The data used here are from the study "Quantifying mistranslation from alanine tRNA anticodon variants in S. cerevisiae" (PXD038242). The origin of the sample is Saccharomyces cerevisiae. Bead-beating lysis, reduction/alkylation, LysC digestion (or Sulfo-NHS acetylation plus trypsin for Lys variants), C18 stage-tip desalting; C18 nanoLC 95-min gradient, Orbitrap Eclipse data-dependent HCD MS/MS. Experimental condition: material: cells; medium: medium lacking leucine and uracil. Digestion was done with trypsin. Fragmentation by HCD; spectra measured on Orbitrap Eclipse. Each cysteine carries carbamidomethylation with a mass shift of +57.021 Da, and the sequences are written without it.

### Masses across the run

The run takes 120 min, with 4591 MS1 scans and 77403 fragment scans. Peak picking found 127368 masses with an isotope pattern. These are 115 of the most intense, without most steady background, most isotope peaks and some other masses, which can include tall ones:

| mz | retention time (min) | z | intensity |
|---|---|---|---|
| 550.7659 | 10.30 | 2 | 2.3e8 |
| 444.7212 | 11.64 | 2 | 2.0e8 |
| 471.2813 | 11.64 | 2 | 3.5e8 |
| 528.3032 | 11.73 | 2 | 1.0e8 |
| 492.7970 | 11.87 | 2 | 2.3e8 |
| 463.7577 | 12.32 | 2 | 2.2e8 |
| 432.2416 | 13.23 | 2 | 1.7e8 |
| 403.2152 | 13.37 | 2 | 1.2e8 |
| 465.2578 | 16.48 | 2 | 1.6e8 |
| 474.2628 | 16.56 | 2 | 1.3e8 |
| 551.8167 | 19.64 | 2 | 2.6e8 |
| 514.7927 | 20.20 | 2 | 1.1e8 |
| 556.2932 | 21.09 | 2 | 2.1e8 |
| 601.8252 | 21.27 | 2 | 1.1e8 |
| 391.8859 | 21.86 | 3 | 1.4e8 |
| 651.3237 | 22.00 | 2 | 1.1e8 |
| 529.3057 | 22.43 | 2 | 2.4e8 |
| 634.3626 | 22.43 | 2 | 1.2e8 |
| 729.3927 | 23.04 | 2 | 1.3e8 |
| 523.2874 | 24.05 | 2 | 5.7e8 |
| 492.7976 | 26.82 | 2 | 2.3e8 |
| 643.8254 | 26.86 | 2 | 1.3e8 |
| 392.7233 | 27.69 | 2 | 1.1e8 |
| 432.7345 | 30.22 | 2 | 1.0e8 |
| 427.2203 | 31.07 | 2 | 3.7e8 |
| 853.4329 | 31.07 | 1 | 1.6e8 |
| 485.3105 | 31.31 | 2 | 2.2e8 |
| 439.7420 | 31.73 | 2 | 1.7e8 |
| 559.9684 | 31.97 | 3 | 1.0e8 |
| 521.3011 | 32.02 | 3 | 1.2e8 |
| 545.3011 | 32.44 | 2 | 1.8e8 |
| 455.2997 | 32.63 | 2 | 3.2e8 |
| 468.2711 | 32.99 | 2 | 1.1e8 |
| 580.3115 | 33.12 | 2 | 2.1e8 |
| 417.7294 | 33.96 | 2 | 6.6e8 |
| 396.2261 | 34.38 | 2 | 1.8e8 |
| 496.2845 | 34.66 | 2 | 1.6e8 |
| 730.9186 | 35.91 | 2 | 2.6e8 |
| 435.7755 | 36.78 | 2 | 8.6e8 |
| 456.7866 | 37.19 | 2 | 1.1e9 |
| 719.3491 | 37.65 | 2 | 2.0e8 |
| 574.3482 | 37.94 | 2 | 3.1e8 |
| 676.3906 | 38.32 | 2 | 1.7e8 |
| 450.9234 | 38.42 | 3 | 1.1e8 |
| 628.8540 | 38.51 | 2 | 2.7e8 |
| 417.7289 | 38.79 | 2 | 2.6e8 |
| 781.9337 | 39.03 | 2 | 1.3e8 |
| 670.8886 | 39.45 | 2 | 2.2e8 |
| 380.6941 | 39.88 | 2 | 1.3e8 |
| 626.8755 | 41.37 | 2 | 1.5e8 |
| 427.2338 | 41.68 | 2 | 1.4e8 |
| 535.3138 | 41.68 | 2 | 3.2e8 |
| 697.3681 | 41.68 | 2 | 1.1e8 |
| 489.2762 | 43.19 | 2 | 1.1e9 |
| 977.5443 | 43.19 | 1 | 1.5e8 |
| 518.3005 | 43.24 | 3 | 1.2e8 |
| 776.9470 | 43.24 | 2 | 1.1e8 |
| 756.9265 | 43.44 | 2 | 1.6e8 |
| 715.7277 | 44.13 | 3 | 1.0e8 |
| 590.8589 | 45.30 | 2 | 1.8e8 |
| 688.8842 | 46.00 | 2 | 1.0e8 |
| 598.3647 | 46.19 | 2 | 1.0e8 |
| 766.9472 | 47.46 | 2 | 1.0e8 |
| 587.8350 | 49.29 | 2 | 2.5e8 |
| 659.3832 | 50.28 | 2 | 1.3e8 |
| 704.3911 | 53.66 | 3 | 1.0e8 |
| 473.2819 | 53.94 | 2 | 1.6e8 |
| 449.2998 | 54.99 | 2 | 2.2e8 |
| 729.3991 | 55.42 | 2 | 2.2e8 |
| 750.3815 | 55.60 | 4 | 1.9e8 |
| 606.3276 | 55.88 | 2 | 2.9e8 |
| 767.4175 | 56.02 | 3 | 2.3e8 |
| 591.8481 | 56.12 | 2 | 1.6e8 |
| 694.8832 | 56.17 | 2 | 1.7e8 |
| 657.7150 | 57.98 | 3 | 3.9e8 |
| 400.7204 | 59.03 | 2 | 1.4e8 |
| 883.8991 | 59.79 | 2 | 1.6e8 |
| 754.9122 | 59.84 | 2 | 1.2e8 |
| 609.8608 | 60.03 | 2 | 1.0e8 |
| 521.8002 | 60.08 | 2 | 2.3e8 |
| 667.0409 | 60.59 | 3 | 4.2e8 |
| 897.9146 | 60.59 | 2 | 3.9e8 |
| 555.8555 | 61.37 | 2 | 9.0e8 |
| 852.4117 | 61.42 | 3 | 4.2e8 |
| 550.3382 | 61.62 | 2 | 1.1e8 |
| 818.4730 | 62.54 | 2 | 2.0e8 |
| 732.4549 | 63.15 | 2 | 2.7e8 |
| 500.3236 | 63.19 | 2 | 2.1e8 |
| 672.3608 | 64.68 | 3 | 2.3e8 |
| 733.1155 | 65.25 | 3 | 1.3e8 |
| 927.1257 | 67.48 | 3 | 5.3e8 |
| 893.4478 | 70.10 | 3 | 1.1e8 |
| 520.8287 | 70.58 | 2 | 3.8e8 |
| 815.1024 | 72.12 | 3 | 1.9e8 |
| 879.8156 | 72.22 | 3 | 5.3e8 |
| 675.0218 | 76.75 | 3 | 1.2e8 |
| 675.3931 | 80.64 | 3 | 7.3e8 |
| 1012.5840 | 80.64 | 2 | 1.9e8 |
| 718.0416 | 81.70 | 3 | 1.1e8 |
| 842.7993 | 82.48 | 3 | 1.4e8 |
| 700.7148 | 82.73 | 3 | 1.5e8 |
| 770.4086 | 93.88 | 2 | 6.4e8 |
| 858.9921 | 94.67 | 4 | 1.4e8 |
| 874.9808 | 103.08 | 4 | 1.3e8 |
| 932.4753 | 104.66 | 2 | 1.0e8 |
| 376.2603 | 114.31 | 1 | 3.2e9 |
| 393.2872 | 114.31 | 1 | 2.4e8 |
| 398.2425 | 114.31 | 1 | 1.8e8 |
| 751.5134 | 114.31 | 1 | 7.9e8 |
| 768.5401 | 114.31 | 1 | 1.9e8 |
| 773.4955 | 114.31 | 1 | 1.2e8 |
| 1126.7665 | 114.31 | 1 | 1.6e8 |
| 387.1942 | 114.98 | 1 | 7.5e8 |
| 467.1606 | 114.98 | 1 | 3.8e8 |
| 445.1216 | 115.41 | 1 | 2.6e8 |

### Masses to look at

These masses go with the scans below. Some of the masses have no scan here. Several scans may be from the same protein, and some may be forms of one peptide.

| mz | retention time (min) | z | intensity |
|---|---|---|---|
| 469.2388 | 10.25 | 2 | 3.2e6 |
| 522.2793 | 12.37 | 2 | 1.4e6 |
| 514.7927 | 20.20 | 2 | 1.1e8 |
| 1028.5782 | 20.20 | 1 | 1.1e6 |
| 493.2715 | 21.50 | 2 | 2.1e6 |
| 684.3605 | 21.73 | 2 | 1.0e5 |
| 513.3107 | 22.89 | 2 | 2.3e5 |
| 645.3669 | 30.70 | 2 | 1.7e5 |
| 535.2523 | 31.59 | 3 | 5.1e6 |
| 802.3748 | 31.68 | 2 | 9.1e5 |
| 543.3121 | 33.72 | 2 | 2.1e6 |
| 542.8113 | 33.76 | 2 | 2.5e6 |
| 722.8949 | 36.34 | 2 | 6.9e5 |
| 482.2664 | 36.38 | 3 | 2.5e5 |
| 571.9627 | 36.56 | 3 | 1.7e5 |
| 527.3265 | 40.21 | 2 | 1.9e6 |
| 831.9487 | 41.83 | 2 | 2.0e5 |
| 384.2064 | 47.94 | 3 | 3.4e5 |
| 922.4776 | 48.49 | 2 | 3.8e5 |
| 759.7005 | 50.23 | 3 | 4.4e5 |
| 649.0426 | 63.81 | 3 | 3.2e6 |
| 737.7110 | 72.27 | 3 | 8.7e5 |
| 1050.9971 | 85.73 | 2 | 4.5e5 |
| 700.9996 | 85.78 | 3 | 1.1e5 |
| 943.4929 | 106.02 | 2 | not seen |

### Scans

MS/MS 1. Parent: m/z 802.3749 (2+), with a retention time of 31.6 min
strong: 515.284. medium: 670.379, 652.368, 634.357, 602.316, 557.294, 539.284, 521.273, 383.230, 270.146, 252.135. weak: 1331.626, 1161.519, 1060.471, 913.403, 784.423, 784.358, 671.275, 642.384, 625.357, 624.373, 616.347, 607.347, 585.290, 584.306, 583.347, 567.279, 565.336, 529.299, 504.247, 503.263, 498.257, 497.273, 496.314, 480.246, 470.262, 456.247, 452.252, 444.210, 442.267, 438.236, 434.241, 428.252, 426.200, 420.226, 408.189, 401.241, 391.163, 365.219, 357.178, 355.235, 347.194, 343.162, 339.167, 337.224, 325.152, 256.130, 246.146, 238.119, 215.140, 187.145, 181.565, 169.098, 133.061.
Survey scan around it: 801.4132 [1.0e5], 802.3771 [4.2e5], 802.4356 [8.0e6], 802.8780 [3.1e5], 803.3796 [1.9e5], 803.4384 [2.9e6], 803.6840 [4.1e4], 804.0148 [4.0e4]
Proposed sequence: GSQK[+42.0106]TFEIDDEHR
Estimated confidence: 0.90
Source protein: Small ribosomal subunit protein eS6A (RPS6A, P0CX37)
Peak labels: 426.200 is b4-NH3, 671.275 is y5, 784.358 is y6, 913.403 is y7, 1060.471 is y8, 1161.519 is y9, 1331.626 is y10

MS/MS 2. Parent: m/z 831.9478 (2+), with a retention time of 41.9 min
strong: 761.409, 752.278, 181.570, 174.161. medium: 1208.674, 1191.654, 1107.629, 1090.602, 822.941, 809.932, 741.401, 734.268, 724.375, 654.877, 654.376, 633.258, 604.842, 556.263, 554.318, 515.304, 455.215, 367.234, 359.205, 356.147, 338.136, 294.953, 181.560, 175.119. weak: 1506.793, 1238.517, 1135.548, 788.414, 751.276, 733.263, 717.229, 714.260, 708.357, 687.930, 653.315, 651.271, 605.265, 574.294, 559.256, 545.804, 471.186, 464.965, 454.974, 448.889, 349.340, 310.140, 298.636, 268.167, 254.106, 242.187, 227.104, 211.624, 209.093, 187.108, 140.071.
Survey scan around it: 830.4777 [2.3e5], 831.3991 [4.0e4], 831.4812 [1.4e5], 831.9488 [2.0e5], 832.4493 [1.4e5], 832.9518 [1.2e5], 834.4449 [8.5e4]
Proposed sequence: [+42.0106]-PSEVTPK[+42.0106]VPERPSR
Estimated confidence: 0.99
Source protein: Altered inheritance of mitochondria protein 21 (AIM21, P40563)
Peak labels: 140.071 is b1, 175.119 is y1, 209.093 is b2-H2O, 227.104 is b2, 268.167 is internal PK[+42.0106], 338.136 is b3-H2O, 356.147 is b3, 359.205 is y3, 367.234 is internal PK[+42.0106]V, 455.215 is b4, 515.304 is y4, 545.804 is y9-NH3++, 554.318 is y9++, 556.263 is b5, 604.842 is y10++, 653.315 is b6, 654.376 is y11++, 654.877 is y11++ isotope, 724.375 is y6-NH3, 741.401 is y6, 822.941 is precursor-H2O++, 1090.602 is y9-NH3, 1107.629 is y9, 1191.654 is y10-NH3, 1208.674 is y10, 1506.793 is y13-NH3

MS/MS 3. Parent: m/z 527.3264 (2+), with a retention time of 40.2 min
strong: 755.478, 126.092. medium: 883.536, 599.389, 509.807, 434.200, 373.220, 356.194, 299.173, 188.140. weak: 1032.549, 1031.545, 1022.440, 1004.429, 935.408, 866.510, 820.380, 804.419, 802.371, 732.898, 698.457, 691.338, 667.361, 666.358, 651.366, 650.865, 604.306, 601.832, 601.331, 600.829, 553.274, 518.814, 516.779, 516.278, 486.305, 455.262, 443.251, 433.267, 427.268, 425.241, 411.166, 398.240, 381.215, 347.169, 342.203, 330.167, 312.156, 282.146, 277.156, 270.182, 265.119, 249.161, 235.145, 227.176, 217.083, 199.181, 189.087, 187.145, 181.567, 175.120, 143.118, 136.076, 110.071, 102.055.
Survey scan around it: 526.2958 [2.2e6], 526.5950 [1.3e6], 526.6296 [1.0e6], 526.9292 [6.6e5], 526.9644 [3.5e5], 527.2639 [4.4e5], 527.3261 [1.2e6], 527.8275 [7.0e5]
Proposed sequence: K[+42.0106]QGVLLPTR
Estimated confidence: 0.99
Source protein: Small ribosomal subunit protein eS6A (RPS6A, P0CX37)
Peak labels: 126.092 is imm. K(ac)-NH3, 143.118 is a1, 175.120 is y1, 199.181 is internal LL-CO, 227.176 is internal LL, 235.145 is y4-NH3++, 270.182 is internal GVL, 282.146 is b2-NH3, 299.173 is b2, 356.194 is b3, 373.220 is y3, 398.240 is internal QGVL, 427.268 is a4, 433.267 is y8-H2O++, 455.262 is b4, 486.305 is y4, 518.814 is precursor-NH3++, 599.389 is y5, 698.457 is y6, 755.478 is y7, 866.510 is y8-NH3, 883.536 is y8

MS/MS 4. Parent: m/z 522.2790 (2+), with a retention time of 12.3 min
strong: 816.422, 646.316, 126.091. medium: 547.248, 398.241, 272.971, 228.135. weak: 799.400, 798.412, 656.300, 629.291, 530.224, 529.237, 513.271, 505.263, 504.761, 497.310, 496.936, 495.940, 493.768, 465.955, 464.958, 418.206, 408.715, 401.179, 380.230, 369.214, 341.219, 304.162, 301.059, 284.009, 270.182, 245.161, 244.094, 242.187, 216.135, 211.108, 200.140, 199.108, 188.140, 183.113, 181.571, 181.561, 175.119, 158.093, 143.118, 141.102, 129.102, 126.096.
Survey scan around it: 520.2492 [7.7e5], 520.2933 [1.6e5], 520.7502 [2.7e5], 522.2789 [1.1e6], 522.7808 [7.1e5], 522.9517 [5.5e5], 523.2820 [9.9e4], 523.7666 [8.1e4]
Proposed sequence: unassigned

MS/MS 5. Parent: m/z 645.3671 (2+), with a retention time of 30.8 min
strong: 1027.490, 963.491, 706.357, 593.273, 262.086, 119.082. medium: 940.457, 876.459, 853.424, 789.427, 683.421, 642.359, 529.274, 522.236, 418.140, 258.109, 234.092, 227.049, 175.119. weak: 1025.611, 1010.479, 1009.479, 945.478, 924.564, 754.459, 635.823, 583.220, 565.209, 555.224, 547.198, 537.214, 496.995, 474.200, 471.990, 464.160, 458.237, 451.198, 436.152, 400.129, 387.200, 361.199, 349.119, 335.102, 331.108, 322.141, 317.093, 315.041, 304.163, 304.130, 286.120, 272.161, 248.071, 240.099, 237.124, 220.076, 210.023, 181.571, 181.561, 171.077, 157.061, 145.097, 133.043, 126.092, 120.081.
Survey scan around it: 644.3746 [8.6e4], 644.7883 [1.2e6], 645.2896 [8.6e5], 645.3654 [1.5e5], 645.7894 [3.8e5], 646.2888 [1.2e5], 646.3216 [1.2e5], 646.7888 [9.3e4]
Proposed sequence: TYTK[+42.0106]APK[+42.0106]IQR
Estimated confidence: 0.40
Source protein: Small ribosomal subunit protein eS6A (RPS6A, P0CX37), if the peptide is right
Peak labels: 126.092 is imm. K(ac)-NH3, 175.119 is y1, 237.124 is a2, 683.421 is y5, 754.459 is y6, 924.564 is y7, 1025.611 is y8

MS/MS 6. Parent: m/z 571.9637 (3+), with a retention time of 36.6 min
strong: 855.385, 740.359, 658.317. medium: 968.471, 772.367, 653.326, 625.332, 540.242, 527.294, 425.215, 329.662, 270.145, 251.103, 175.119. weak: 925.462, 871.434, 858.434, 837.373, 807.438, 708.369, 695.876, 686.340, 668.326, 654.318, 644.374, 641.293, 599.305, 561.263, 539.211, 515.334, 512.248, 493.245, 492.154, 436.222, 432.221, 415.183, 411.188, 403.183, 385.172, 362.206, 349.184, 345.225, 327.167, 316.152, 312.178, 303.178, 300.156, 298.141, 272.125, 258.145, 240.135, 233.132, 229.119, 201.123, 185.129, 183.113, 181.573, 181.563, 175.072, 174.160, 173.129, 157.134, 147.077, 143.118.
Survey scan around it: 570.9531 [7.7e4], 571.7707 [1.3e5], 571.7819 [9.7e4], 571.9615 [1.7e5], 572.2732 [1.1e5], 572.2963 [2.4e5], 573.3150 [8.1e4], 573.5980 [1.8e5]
Proposed sequence: ALDEK[+42.0106]SK[+42.0106]SIPEEQR
Estimated confidence: 0.90
Source protein: Altered inheritance of mitochondria protein 21 (AIM21, P40563)
Peak labels: 143.118 is imm. K(ac), 157.134 is a2, 175.119 is y1, 185.129 is b2, 300.156 is b3, 303.178 is y2, 329.662 is y5++, 411.188 is b4-H2O, 415.183 is internal DEK[+42.0106], 432.221 is y3, 561.263 is y4, 599.305 is b5, 641.293 is y5-NH3, 658.317 is y5, 668.326 is b6-H2O, 686.340 is b6, 858.434 is y7, 925.462 is b8-H2O

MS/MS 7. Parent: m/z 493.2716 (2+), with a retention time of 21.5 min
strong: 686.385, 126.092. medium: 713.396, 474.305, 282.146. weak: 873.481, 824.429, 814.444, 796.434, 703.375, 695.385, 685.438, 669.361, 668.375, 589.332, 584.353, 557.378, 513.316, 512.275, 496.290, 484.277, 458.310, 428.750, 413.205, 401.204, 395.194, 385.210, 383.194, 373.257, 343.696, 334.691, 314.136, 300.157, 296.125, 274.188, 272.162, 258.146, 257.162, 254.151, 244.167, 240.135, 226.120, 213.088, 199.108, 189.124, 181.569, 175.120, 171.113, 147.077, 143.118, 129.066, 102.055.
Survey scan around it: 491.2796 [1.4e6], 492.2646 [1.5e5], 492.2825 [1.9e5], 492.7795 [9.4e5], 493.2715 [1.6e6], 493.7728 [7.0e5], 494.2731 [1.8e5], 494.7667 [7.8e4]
Proposed sequence: EK[+42.0106]PDTVVR
Estimated confidence: 0.99
Source protein: Pantoate--beta-alanine ligase (PAN6, P40459)
Peak labels: 102.055 is a1, 126.092 is imm. K(ac)-NH3, 143.118 is imm. K(ac), 175.120 is y1, 213.088 is internal PD, 257.162 is y2-NH3, 272.162 is a2, 274.188 is y2, 282.146 is b2-H2O, 296.125 is internal PDT-H2O, 300.157 is b2, 314.136 is internal PDT, 334.691 is y6-H2O++, 343.696 is y6++, 373.257 is y3, 383.194 is internal K[+42.0106]PD, 413.205 is internal PDTV, 428.750 is y7++, 474.305 is y4, 512.275 is internal PDTVV, 589.332 is y5, 668.375 is y6-H2O, 669.361 is y6-NH3, 686.385 is y6

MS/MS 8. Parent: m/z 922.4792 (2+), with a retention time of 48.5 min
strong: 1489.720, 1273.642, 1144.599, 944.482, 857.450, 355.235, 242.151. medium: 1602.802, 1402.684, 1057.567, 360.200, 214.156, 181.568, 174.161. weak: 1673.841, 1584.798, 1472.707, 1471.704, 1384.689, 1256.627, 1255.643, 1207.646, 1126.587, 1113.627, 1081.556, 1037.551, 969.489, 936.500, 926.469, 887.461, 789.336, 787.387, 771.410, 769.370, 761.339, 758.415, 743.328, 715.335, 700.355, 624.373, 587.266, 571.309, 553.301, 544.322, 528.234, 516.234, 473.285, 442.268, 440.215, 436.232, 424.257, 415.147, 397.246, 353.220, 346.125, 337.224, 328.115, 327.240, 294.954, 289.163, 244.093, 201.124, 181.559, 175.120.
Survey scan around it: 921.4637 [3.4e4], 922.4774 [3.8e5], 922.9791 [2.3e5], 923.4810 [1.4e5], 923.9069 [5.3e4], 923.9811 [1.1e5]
Proposed sequence: K[+42.0106]AISEESLSPSEAIANR
Estimated confidence: 0.99
Source protein: Altered inheritance of mitochondria protein 21 (AIM21, P40563)
Peak labels: 175.120 is y1, 201.124 is internal IS, 214.156 is a2, 242.151 is b2, 289.163 is y2, 327.240 is a3, 328.115 is internal SEE-H2O, 337.224 is b3-H2O, 346.125 is internal SEE, 355.235 is b3, 360.200 is y3, 424.257 is b4-H2O, 442.268 is b4, 473.285 is y4, 544.322 is y5, 553.301 is b5-H2O, 571.309 is b5, 700.355 is b6, 769.370 is b7-H2O, 787.387 is b7, 857.450 is y8, 926.469 is y9-H2O, 944.482 is y9, 969.489 is b9-H2O, 1057.567 is y10, 1126.587 is y11-H2O, 1144.599 is y11, 1255.643 is y12-H2O, 1256.627 is y12-NH3, 1273.642 is y12, 1402.684 is y13, 1471.704 is y14-H2O, 1472.707 is y14-H2O isotope, 1489.720 is y14, 1584.798 is y15-H2O, 1602.802 is y15, 1673.841 is y16

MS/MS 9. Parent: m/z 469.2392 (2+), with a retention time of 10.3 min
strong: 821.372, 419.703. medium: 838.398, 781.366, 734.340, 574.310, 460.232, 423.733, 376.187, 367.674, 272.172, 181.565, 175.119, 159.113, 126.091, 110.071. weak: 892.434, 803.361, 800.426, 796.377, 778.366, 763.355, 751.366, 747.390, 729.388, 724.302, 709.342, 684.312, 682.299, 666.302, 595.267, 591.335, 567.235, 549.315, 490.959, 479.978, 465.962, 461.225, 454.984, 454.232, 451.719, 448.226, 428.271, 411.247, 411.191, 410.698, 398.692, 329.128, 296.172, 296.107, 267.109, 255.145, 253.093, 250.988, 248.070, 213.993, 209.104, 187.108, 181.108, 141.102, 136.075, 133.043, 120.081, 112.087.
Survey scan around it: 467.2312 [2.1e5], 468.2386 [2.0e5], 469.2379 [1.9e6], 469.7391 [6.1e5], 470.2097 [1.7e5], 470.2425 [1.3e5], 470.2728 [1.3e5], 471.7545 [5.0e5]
Proposed sequence: VSCYRPR
Estimated confidence: 0.99
Source protein: Small ribosomal subunit protein eS6A (RPS6A, P0CX37)
Peak labels: 112.087 is imm. R-NH3, 133.043 is imm. C(cam), 136.075 is imm. Y, 159.113 is a2, 175.119 is y1, 187.108 is b2, 248.070 is internal SC, 255.145 is y2-NH3, 272.172 is y2, 296.172 is y4++, 329.128 is b3-H2O, 367.674 is y5-NH3++, 376.187 is y5++, 410.698 is y6-H2O++, 411.191 is y6-NH3++, 411.247 is y3-NH3, 419.703 is y6++, 428.271 is y3, 460.232 is precursor-H2O++, 567.235 is internal SCYR, 574.310 is y4-NH3, 591.335 is y4, 666.302 is b5, 734.340 is y5-NH3, 751.366 is y5, 763.355 is b6, 821.372 is y6-NH3, 838.398 is y6

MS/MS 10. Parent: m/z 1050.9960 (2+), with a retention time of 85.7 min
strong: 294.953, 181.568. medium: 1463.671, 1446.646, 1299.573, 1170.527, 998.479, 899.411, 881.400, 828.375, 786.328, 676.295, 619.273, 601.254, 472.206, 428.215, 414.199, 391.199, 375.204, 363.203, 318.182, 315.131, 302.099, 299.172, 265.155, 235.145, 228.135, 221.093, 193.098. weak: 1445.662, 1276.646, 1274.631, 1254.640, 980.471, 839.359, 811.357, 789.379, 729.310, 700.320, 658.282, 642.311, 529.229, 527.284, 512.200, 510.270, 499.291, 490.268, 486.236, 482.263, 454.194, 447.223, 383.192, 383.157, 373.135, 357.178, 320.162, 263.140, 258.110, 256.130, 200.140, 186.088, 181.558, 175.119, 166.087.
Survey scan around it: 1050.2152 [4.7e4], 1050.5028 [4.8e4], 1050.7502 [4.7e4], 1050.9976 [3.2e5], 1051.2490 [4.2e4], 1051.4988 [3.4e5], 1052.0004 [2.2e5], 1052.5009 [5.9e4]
Proposed sequence: IGQEVDGEAVGDEFK[+42.0106]GYVF
Estimated confidence: 0.99
Source protein: Small ribosomal subunit protein eS6A (RPS6A, P0CX37)
Peak labels: 166.087 is y1, 228.135 is internal AVG, 258.110 is internal GEA, 265.155 is y2, 299.172 is b3, 302.099 is internal DGE, 315.131 is internal GQE, 320.162 is internal GYV, 357.178 is internal QEV, 373.135 is internal DGEA, 375.204 is internal FK[+42.0106]G, 391.199 is internal K[+42.0106]GY, 414.199 is internal GQEV, 428.215 is b4, 447.223 is internal EFK[+42.0106], 472.206 is internal QEVD, 490.268 is internal K[+42.0106]GYV, 499.291 is a5, 527.284 is b5, 642.311 is b6, 811.357 is b8-NH3, 828.375 is b8, 881.400 is b9-H2O, 899.411 is b9, 980.471 is b10-H2O, 998.479 is b10, 1170.527 is b12, 1299.573 is b13, 1446.646 is b14

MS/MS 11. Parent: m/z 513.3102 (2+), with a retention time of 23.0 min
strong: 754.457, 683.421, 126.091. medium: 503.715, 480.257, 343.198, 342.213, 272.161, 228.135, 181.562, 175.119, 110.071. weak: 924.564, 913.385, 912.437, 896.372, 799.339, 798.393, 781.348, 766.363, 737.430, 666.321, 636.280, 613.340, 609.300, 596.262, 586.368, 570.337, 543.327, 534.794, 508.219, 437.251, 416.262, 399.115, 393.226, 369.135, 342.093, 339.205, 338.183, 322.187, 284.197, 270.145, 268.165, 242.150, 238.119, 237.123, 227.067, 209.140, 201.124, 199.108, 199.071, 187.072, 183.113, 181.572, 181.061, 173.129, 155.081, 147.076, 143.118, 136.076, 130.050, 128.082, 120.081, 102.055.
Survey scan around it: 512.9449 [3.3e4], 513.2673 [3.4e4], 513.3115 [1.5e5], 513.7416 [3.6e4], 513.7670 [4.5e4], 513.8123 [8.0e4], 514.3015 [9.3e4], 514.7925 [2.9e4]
Proposed sequence: TK[+42.0106]APK[+42.0106]IQR
Estimated confidence: 0.85
Competing matches: TK[+42.0106]APK[+42.0106]LQR (confidence 0.05)
Source protein: Small ribosomal subunit protein eS6A (RPS6A, P0CX37) (or a close relative)
Peak labels for the first candidate: 126.091 is imm. K(ac)-NH3, 143.118 is imm. K(ac), 175.119 is y1, 272.161 is b2, 339.205 is internal K[+42.0106]AP, 342.213 is y5++, 343.198 is b3, 416.262 is y3, 586.368 is y4, 683.421 is y5, 737.430 is y6-NH3, 754.457 is y6, 924.564 is y7

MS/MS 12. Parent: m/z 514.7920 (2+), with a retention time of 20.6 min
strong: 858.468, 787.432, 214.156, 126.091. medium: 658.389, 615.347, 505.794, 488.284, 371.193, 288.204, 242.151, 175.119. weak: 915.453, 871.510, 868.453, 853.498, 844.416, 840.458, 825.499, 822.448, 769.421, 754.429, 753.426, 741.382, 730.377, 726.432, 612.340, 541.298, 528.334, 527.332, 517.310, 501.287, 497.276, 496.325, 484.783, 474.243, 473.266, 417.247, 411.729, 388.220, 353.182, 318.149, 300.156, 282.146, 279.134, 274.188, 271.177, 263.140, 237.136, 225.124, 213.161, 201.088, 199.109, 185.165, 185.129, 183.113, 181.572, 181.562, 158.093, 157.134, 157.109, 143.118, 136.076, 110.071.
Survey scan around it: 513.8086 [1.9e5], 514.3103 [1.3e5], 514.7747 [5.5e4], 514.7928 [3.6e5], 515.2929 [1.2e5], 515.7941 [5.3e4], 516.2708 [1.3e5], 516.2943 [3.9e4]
Proposed sequence: K[+42.0106]AEK[+42.0106]AEIR
Estimated confidence: 0.90
Source protein: Small ribosomal subunit protein eS6A (RPS6A, P0CX37)
Peak labels: 126.091 is imm. K(ac)-NH3, 143.118 is a1, 157.109 is y1-H2O, 158.093 is y1-NH3, 175.119 is y1, 201.088 is internal AE, 214.156 is a2, 225.124 is b2-NH3, 242.151 is b2, 271.177 is y2-NH3, 282.146 is internal EK[+42.0106]-H2O, 288.204 is y2, 300.156 is internal EK[+42.0106], 353.182 is b3-H2O, 371.193 is b3, 417.247 is y3, 488.284 is y4, 541.298 is b4, 612.340 is b5, 658.389 is y5, 741.382 is b6, 769.421 is y6-H2O, 787.432 is y6, 840.458 is y7-H2O, 858.468 is y7

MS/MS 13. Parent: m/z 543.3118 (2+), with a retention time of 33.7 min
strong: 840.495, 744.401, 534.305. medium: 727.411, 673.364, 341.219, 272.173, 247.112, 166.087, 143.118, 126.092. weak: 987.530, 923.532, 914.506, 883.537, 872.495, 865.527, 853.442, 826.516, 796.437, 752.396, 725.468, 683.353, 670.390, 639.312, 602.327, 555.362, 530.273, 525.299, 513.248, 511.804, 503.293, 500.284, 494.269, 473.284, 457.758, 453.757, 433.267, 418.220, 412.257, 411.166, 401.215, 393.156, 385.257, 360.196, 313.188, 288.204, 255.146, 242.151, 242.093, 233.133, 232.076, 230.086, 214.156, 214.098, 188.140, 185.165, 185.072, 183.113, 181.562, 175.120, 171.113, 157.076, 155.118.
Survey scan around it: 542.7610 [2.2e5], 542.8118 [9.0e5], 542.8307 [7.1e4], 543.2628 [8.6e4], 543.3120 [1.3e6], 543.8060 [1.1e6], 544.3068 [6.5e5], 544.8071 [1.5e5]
Proposed sequence: GLK[+42.0106]AAENAIR with an M+1 precursor
Estimated confidence: 0.99
Source protein: Pantoate--beta-alanine ligase (PAN6, P40459)
Peak labels: 126.092 is imm. K(ac)-NH3, 143.118 is a2, 171.113 is b2, 175.120 is y1, 242.151 is b5++, 288.204 is y2, 313.188 is internal K[+42.0106]AA, 341.219 is b3, 412.257 is b4, 457.758 is y8++, 473.284 is y4, 602.327 is y5, 673.364 is y6, 744.401 is y7, 914.506 is y8

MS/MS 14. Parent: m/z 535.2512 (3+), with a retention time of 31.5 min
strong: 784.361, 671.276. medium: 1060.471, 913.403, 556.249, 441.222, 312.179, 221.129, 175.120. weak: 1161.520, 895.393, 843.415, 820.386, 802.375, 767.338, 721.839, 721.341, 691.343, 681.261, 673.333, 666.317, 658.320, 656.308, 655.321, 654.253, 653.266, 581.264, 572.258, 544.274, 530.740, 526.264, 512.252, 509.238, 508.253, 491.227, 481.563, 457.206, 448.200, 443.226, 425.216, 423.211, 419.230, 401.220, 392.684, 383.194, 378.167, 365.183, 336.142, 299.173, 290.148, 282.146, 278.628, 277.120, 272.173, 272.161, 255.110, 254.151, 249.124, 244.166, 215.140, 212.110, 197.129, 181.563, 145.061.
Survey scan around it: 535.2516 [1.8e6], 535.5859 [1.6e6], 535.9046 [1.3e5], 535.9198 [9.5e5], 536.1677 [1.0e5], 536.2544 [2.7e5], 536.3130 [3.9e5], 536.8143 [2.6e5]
Same neutral mass as scan 1, at another charge and at about the same time. The peaks in common include that scan's y5, y6, y7, y8 and y9.
Proposed sequence: GSQK[+42.0106]TFEIDDEHR
Estimated confidence: 0.99
Source protein: Small ribosomal subunit protein eS6A (RPS6A, P0CX37)
Peak labels: 145.061 is b2, 175.120 is y1, 212.110 is y3-H2O++, 221.129 is internal TF-CO, 244.166 is internal K[+42.0106]T-CO, 249.124 is internal TF, 254.151 is internal K[+42.0106]T-H2O, 255.110 is b3-H2O, 272.161 is internal K[+42.0106]T, 277.120 is internal FE, 278.628 is y4++, 299.173 is internal QK[+42.0106], 312.179 is y2, 336.142 is y5++, 378.167 is internal TFE, 392.684 is y6++, 401.220 is internal K[+42.0106]TF-H2O, 419.230 is internal K[+42.0106]TF, 423.211 is y3-H2O, 425.216 is b4-H2O, 441.222 is y3, 443.226 is b4, 448.200 is y7-H2O++, 457.206 is y7++, 526.264 is b5-H2O, 530.740 is y8++, 544.274 is b5, 556.249 is y4, 572.258 is y9-H2O++, 581.264 is y9++, 653.266 is y5-H2O, 654.253 is y5-NH3, 666.317 is y10++, 671.276 is y5, 673.333 is b6-H2O, 691.343 is b6, 721.341 is y11-H2O++, 721.839 is y11-NH3++, 767.338 is y6-NH3, 784.361 is y6, 802.375 is b7-H2O, 820.386 is b7, 895.393 is y7-H2O, 913.403 is y7, 1060.471 is y8, 1161.520 is y9

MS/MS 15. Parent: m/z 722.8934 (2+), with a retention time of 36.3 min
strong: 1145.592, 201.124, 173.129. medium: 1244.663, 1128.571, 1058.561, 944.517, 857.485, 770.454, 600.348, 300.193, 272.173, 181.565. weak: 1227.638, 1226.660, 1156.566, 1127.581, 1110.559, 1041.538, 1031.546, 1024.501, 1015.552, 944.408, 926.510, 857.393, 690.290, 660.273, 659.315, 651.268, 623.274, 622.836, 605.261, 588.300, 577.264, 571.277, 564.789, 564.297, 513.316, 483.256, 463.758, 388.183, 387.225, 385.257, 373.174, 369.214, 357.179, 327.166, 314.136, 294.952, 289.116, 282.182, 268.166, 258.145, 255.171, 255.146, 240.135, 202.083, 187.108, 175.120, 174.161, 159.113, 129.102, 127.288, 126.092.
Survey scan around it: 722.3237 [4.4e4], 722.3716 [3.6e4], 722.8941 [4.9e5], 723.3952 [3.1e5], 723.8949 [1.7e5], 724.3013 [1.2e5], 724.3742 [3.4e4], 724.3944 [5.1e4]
Proposed sequence: SLVSNSSK[+42.0106]SQLPR
Estimated confidence: 0.99
Source protein: Altered inheritance of mitochondria protein 24, mitochondrial (AIM24, P47127)
Peak labels: 126.092 is imm. K(ac)-NH3, 159.113 is internal VS-CO, 173.129 is a2, 175.120 is y1, 187.108 is internal VS, 201.124 is b2, 202.083 is internal SN, 240.135 is internal SK[+42.0106]-H2O, 255.146 is y2-NH3, 258.145 is internal SK[+42.0106], 272.173 is y2, 282.182 is b3-H2O, 289.116 is internal SNS, 300.193 is b3, 369.214 is b4-H2O, 385.257 is y3, 387.225 is b4, 388.183 is internal VSNS, 463.758 is y8-H2O++, 483.256 is b5-H2O, 513.316 is y4, 564.297 is y10-H2O++, 564.789 is y10-NH3++, 571.277 is b6-NH3, 588.300 is b6, 600.348 is y5, 622.836 is y11++, 770.454 is y6, 857.485 is y7, 926.510 is y8-H2O, 944.517 is y8, 1041.538 is y9-NH3, 1058.561 is y9, 1127.581 is y10-H2O, 1128.571 is y10-NH3, 1145.592 is y10, 1226.660 is y11-H2O, 1227.638 is y11-NH3, 1244.663 is y11

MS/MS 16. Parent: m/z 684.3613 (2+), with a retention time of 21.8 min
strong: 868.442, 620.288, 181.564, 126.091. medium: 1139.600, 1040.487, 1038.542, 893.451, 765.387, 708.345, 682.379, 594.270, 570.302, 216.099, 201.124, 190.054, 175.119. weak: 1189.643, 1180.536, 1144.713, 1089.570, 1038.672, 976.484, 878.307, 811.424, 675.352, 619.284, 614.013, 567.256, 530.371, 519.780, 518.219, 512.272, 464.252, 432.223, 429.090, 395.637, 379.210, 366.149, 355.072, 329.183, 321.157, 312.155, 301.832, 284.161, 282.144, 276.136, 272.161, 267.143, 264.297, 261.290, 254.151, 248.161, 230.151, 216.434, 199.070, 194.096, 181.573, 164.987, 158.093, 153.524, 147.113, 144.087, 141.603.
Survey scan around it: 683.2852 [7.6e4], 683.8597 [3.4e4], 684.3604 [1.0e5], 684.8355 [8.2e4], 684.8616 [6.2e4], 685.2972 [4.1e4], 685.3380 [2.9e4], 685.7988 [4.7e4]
Proposed sequence: EVTK[+42.0106]GEK[+42.0106]TYTK
Estimated confidence: 0.90
Source protein: Small ribosomal subunit protein eS6A (RPS6A, P0CX37)
Peak labels: 126.091 is imm. K(ac)-NH3, 147.113 is y1, 201.124 is a2, 230.151 is y2-H2O, 248.161 is y2, 312.155 is b3-H2O, 329.183 is internal TK[+42.0106]G, 512.272 is y4, 519.780 is y8++, 570.302 is y9++, 675.352 is precursor-H2O++, 682.379 is y5, 811.424 is y6, 868.442 is y7, 1038.542 is y8, 1139.600 is y9

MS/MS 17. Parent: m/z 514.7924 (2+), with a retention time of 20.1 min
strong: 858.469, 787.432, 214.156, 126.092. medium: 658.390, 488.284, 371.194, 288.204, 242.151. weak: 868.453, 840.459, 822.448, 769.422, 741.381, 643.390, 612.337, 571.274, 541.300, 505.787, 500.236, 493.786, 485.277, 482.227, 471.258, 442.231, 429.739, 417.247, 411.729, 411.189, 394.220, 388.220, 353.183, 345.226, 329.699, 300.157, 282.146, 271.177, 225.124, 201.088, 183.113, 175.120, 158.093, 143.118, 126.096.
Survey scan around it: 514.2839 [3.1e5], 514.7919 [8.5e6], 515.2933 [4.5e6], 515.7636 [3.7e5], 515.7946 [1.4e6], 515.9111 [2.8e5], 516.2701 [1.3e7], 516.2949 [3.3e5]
Same precursor as scan 12. Recurring here: scan 12's b6, y1, y2, y3, y4, y5, y6 and y7.
Proposed sequence: K[+42.0106]AEK[+42.0106]AEIR
Estimated confidence: 0.90
Source protein: Small ribosomal subunit protein eS6A (RPS6A, P0CX37)
Peak labels: 126.092 is imm. K(ac)-NH3, 143.118 is a1, 158.093 is y1-NH3, 175.120 is y1, 201.088 is internal AE, 214.156 is a2, 225.124 is b2-NH3, 242.151 is b2, 271.177 is y2-NH3, 282.146 is internal EK[+42.0106]-H2O, 288.204 is y2, 300.157 is internal EK[+42.0106], 329.699 is y5++, 353.183 is b3-H2O, 371.194 is b3, 394.220 is y6++, 417.247 is y3, 429.739 is y7++, 442.231 is internal AEK[+42.0106]A, 471.258 is y4-NH3, 488.284 is y4, 500.236 is internal EK[+42.0106]AE, 505.787 is precursor-H2O++, 541.300 is b4, 612.337 is b5, 658.390 is y5, 741.381 is b6, 769.422 is y6-H2O, 787.432 is y6, 840.459 is y7-H2O, 858.469 is y7

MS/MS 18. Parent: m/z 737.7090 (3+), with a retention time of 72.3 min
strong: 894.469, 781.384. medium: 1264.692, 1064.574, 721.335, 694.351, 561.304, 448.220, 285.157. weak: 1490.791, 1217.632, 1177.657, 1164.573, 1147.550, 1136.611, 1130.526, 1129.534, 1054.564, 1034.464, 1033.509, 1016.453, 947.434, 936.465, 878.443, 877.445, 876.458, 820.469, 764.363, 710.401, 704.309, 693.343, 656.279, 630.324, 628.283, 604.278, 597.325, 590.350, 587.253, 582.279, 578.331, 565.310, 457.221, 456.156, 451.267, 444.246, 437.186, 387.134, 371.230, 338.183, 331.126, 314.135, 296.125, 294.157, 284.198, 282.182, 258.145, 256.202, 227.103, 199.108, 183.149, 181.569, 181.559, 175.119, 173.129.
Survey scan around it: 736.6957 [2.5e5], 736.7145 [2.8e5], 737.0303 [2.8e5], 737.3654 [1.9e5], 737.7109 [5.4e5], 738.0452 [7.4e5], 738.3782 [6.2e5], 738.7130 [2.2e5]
Proposed sequence: NK[+42.0106]YLCPESLK[+42.0106]ISENLYR
Estimated confidence: 0.85
Source protein: Pantoate--beta-alanine ligase (PAN6, P40459)
Peak labels: 175.119 is y1, 199.108 is internal PE-CO, 227.103 is internal PE, 256.202 is internal LK[+42.0106]-CO, 284.198 is internal LK[+42.0106], 285.157 is b2, 296.125 is internal PES-H2O, 314.135 is internal PES, 331.126 is internal SEN, 338.183 is y2, 371.230 is internal SLK[+42.0106], 387.134 is internal CPE, 437.186 is internal YLC, 448.220 is b3, 451.267 is y3, 561.304 is b4, 565.310 is y4, 597.325 is internal PESLK[+42.0106], 693.343 is a5, 694.351 is y5, 704.309 is b5-NH3, 721.335 is b5, 764.363 is y6-NH3, 781.384 is y6, 876.458 is y7-H2O, 877.445 is y7-NH3, 878.443 is y7-NH3 isotope, 894.469 is y7, 947.434 is b7, 1016.453 is b8-H2O, 1034.464 is b8, 1064.574 is y8, 1129.534 is b9-H2O, 1130.526 is b9-NH3, 1147.550 is b9, 1177.657 is y9, 1264.692 is y10, 1490.791 is y12

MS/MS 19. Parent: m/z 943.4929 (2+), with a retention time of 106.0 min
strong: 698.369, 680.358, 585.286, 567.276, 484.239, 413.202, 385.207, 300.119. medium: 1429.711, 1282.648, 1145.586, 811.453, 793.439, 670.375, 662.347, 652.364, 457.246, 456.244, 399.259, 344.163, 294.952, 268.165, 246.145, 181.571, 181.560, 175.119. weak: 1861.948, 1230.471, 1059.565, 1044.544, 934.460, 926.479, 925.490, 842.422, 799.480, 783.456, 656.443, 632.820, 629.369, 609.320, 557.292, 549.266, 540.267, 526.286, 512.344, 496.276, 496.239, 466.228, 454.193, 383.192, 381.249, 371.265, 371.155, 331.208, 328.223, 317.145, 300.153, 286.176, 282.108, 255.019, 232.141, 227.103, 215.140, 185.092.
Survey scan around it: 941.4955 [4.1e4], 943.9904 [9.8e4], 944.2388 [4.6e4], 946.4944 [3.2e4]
Proposed sequence: [+42.0106]-MK[+42.0106]IFHTVEEVVQWR
Estimated confidence: 0.55
Source protein: Pantoate--beta-alanine ligase (PAN6, P40459), if the peptide is right
Peak labels: 175.119 is y1, 344.163 is b2, 457.246 is b3, 632.820 is y10-H2O++, 842.422 is b6, 1044.544 is y8, 1145.586 is y9, 1282.648 is y10, 1429.711 is y11

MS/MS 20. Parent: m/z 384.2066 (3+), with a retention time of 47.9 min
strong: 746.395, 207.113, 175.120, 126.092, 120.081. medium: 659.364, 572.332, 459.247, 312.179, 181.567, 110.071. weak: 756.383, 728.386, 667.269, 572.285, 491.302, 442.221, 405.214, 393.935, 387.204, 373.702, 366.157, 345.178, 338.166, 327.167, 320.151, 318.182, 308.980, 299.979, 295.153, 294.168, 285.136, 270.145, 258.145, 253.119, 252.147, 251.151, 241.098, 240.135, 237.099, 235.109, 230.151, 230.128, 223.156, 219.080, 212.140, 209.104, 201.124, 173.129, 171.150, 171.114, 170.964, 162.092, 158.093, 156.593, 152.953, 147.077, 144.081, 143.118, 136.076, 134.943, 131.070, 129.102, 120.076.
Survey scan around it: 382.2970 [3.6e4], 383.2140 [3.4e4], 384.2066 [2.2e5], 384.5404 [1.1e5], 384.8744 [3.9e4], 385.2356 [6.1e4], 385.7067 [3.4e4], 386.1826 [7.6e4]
Proposed sequence: SFK[+42.0106]SSLFHR
Estimated confidence: 0.99
Source protein: Altered inheritance of mitochondria protein 24, mitochondrial (AIM24, P47127)
Peak labels: 110.071 is imm. H, 120.081 is imm. F, 126.092 is imm. K(ac)-NH3, 143.118 is imm. K(ac), 156.593 is y2++, 158.093 is y1-NH3, 173.129 is internal SL-CO, 175.120 is y1, 201.124 is internal SL, 207.113 is a2, 230.128 is y3++, 230.151 is internal K[+42.0106]S-CO, 235.109 is b2, 240.135 is internal K[+42.0106]S-H2O, 258.145 is internal K[+42.0106]S, 285.136 is internal FH, 294.168 is y2-H2O, 295.153 is y2-NH3, 312.179 is y2, 318.182 is internal FK[+42.0106], 327.167 is internal K[+42.0106]SS-H2O, 345.178 is internal K[+42.0106]SS, 373.702 is y6++, 387.204 is b3-H2O, 405.214 is b3, 442.221 is y3-NH3, 459.247 is y3, 572.332 is y4, 659.364 is y5, 728.386 is y6-H2O, 746.395 is y6

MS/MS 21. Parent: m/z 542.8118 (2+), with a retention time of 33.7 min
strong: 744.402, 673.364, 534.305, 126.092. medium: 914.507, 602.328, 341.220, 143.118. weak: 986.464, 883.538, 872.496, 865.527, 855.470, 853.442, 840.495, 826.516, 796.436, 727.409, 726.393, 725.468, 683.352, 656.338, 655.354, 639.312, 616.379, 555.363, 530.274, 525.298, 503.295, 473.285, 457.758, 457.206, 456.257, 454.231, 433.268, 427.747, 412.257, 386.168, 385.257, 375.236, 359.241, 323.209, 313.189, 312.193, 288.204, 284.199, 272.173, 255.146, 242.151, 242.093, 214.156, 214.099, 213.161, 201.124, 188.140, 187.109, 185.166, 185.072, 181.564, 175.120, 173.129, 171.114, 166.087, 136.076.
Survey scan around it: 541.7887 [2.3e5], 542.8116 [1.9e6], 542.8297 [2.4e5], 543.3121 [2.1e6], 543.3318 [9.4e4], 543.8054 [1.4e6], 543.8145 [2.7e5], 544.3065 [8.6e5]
Proposed sequence: GLK[+42.0106]AAENAIR
Estimated confidence: 0.99
Source protein: Pantoate--beta-alanine ligase (PAN6, P40459)
Peak labels: 126.092 is imm. K(ac)-NH3, 143.118 is a2, 171.114 is b2, 175.120 is y1, 242.151 is b5++, 284.199 is internal LK[+42.0106], 288.204 is y2, 313.189 is internal K[+42.0106]AA, 323.209 is b3-H2O, 341.220 is b3, 359.241 is y3, 386.168 is internal AAEN, 412.257 is b4, 456.257 is y4-NH3, 457.758 is y8++, 473.285 is y4, 602.328 is y5, 655.354 is y6-H2O, 656.338 is y6-NH3, 673.364 is y6, 726.393 is y7-H2O, 744.402 is y7, 914.507 is y8

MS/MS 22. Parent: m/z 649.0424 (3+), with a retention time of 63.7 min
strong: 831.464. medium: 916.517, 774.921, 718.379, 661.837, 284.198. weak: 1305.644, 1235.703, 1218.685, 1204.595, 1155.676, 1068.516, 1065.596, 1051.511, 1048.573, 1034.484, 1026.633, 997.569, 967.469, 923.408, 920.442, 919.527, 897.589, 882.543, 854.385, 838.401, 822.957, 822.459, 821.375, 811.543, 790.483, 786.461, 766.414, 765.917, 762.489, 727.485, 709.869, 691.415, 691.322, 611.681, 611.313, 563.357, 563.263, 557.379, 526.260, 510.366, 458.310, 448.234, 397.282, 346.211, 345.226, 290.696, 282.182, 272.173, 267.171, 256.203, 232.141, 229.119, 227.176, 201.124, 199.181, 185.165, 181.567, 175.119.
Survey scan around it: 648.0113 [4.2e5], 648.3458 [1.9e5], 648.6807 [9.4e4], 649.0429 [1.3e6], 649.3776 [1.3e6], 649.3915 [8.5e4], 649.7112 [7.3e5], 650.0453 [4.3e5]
Compared with scan 9, this peptide measures about 1007.64 Da heavier. Shared peaks include that scan's y1, y2 and y6.
Proposed sequence: IK[+42.0106]LLLTK[+42.0106]NVSCYRPR
Estimated confidence: 0.90
Source protein: Small ribosomal subunit protein eS6A (RPS6A, P0CX37)
Peak labels: 175.119 is y1, 199.181 is internal LL-CO, 227.176 is internal LL, 256.203 is a2, 267.171 is b2-NH3, 272.173 is y2, 284.198 is b2, 397.282 is b3, 510.366 is b4, 526.260 is y8++, 611.313 is y9++, 661.837 is y10++, 709.869 is y11-NH3++, 718.379 is y11++, 765.917 is y12-H2O++, 766.414 is y12-NH3++, 774.921 is y12++, 821.375 is y6-NH3, 822.459 is y13-H2O++, 822.957 is y13-NH3++, 831.464 is y13++, 838.401 is y6, 916.517 is y14++, 920.442 is y7-NH3, 1034.484 is y8-NH3, 1051.511 is y8, 1204.595 is y9-NH3, 1305.644 is y10-NH3

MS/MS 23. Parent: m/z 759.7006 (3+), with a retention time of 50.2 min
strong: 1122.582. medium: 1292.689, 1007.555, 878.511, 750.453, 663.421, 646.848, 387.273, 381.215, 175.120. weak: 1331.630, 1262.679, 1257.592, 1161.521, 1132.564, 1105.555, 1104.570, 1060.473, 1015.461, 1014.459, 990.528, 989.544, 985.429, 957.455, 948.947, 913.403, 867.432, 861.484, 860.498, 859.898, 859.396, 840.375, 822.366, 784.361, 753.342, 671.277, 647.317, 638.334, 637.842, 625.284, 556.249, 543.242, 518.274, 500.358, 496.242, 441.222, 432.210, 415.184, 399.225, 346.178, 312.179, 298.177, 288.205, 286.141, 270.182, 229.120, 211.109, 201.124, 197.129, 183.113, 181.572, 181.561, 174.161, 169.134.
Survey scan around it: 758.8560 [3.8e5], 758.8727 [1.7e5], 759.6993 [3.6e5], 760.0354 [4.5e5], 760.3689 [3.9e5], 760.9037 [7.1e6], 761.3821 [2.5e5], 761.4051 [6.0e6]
Compared with scan 1, the neutral mass is about 673.34 Da heavier. Shared peaks include scan 1's y5, y6, y7, y8, y9 and y10.
Proposed sequence: ISYPVNGSQK[+42.0106]TFEIDDEHR
Estimated confidence: 0.99
Source protein: Small ribosomal subunit protein eS6A (RPS6A, P0CX37)
Peak labels: 175.120 is y1, 183.113 is b2-H2O, 201.124 is b2, 312.179 is y2, 346.178 is b3-H2O, 441.222 is y3, 556.249 is y4, 671.277 is y5, 784.361 is y6, 859.396 is y14++, 859.898 is y14++ isotope, 913.403 is y7, 948.947 is y16-NH3++, 957.455 is y16++, 1060.473 is y8, 1161.521 is y9, 1331.630 is y10

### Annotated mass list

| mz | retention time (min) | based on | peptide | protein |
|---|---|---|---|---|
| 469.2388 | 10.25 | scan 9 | VSCYRPR | RPS6A |
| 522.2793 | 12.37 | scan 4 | no label | - |
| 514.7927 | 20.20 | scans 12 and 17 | K[+42.0106]AEK[+42.0106]AEIR | RPS6A |
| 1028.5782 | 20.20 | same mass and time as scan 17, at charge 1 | K[+42.0106]AEK[+42.0106]AEIR | RPS6A |
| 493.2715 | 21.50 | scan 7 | EK[+42.0106]PDTVVR | PAN6 |
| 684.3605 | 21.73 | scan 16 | EVTK[+42.0106]GEK[+42.0106]TYTK | RPS6A |
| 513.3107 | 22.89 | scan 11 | TK[+42.0106]APK[+42.0106]IQR | RPS6A (or a close relative) |
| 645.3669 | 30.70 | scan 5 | TYTK[+42.0106]APK[+42.0106]IQR (only a guess) | RPS6A, if the peptide is right |
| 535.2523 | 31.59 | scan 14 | GSQK[+42.0106]TFEIDDEHR | RPS6A |
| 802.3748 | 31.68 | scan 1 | GSQK[+42.0106]TFEIDDEHR | RPS6A |
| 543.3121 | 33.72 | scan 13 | GLK[+42.0106]AAENAIR with an M+1 precursor | PAN6 |
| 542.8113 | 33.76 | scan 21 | GLK[+42.0106]AAENAIR | PAN6 |
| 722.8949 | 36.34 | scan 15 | SLVSNSSK[+42.0106]SQLPR | AIM24 |
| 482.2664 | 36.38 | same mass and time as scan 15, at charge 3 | SLVSNSSK[+42.0106]SQLPR | AIM24 |
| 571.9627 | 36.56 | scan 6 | ALDEK[+42.0106]SK[+42.0106]SIPEEQR | AIM21 |
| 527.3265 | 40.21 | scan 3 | K[+42.0106]QGVLLPTR | RPS6A |
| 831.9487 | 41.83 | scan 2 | [+42.0106]-PSEVTPK[+42.0106]VPERPSR | AIM21 |
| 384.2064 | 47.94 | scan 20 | SFK[+42.0106]SSLFHR | AIM24 |
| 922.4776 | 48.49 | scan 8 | K[+42.0106]AISEESLSPSEAIANR | AIM21 |
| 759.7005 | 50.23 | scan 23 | ISYPVNGSQK[+42.0106]TFEIDDEHR | RPS6A |
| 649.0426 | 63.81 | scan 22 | IK[+42.0106]LLLTK[+42.0106]NVSCYRPR | RPS6A |
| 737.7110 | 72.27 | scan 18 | NK[+42.0106]YLCPESLK[+42.0106]ISENLYR | PAN6 |
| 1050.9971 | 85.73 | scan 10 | IGQEVDGEAVGDEFK[+42.0106]GYVF | RPS6A |
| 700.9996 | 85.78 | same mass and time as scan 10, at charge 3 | IGQEVDGEAVGDEFK[+42.0106]GYVF | RPS6A |
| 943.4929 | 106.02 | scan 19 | [+42.0106]-MK[+42.0106]IFHTVEEVVQWR (uncertain) | PAN6, if the peptide is right |

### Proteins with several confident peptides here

- Scans 1, 3, 9, 10, 11, 12, 14, 16, 17, 22 and 23: 9 peptides of Small ribosomal subunit protein eS6A (RPS6A, P0CX37). These scans cover residues 5-23, 32-50, 64-87, 161-177 and 220-227 of its 236 residues. 1 of the peptides could also come from a close relative. Scan 5 may belong here too.
- Scans 2, 6 and 8: 3 peptides of Altered inheritance of mitochondria protein 21 (AIM21, P40563). These scans cover residues 2-15, 560-573 and 617-633 of its 679 residues.
- Scans 7, 13, 18 and 21: 3 peptides of Pantoate--beta-alanine ligase (PAN6, P40459). These scans cover residues 199-225 and 295-302 of its 309 residues. Scan 19 may belong here too.
- Scans 15 and 20: 2 peptides of Altered inheritance of mitochondria protein 24, mitochondrial (AIM24, P47127). These scans cover residues 103-111 and 179-191 of its 394 residues.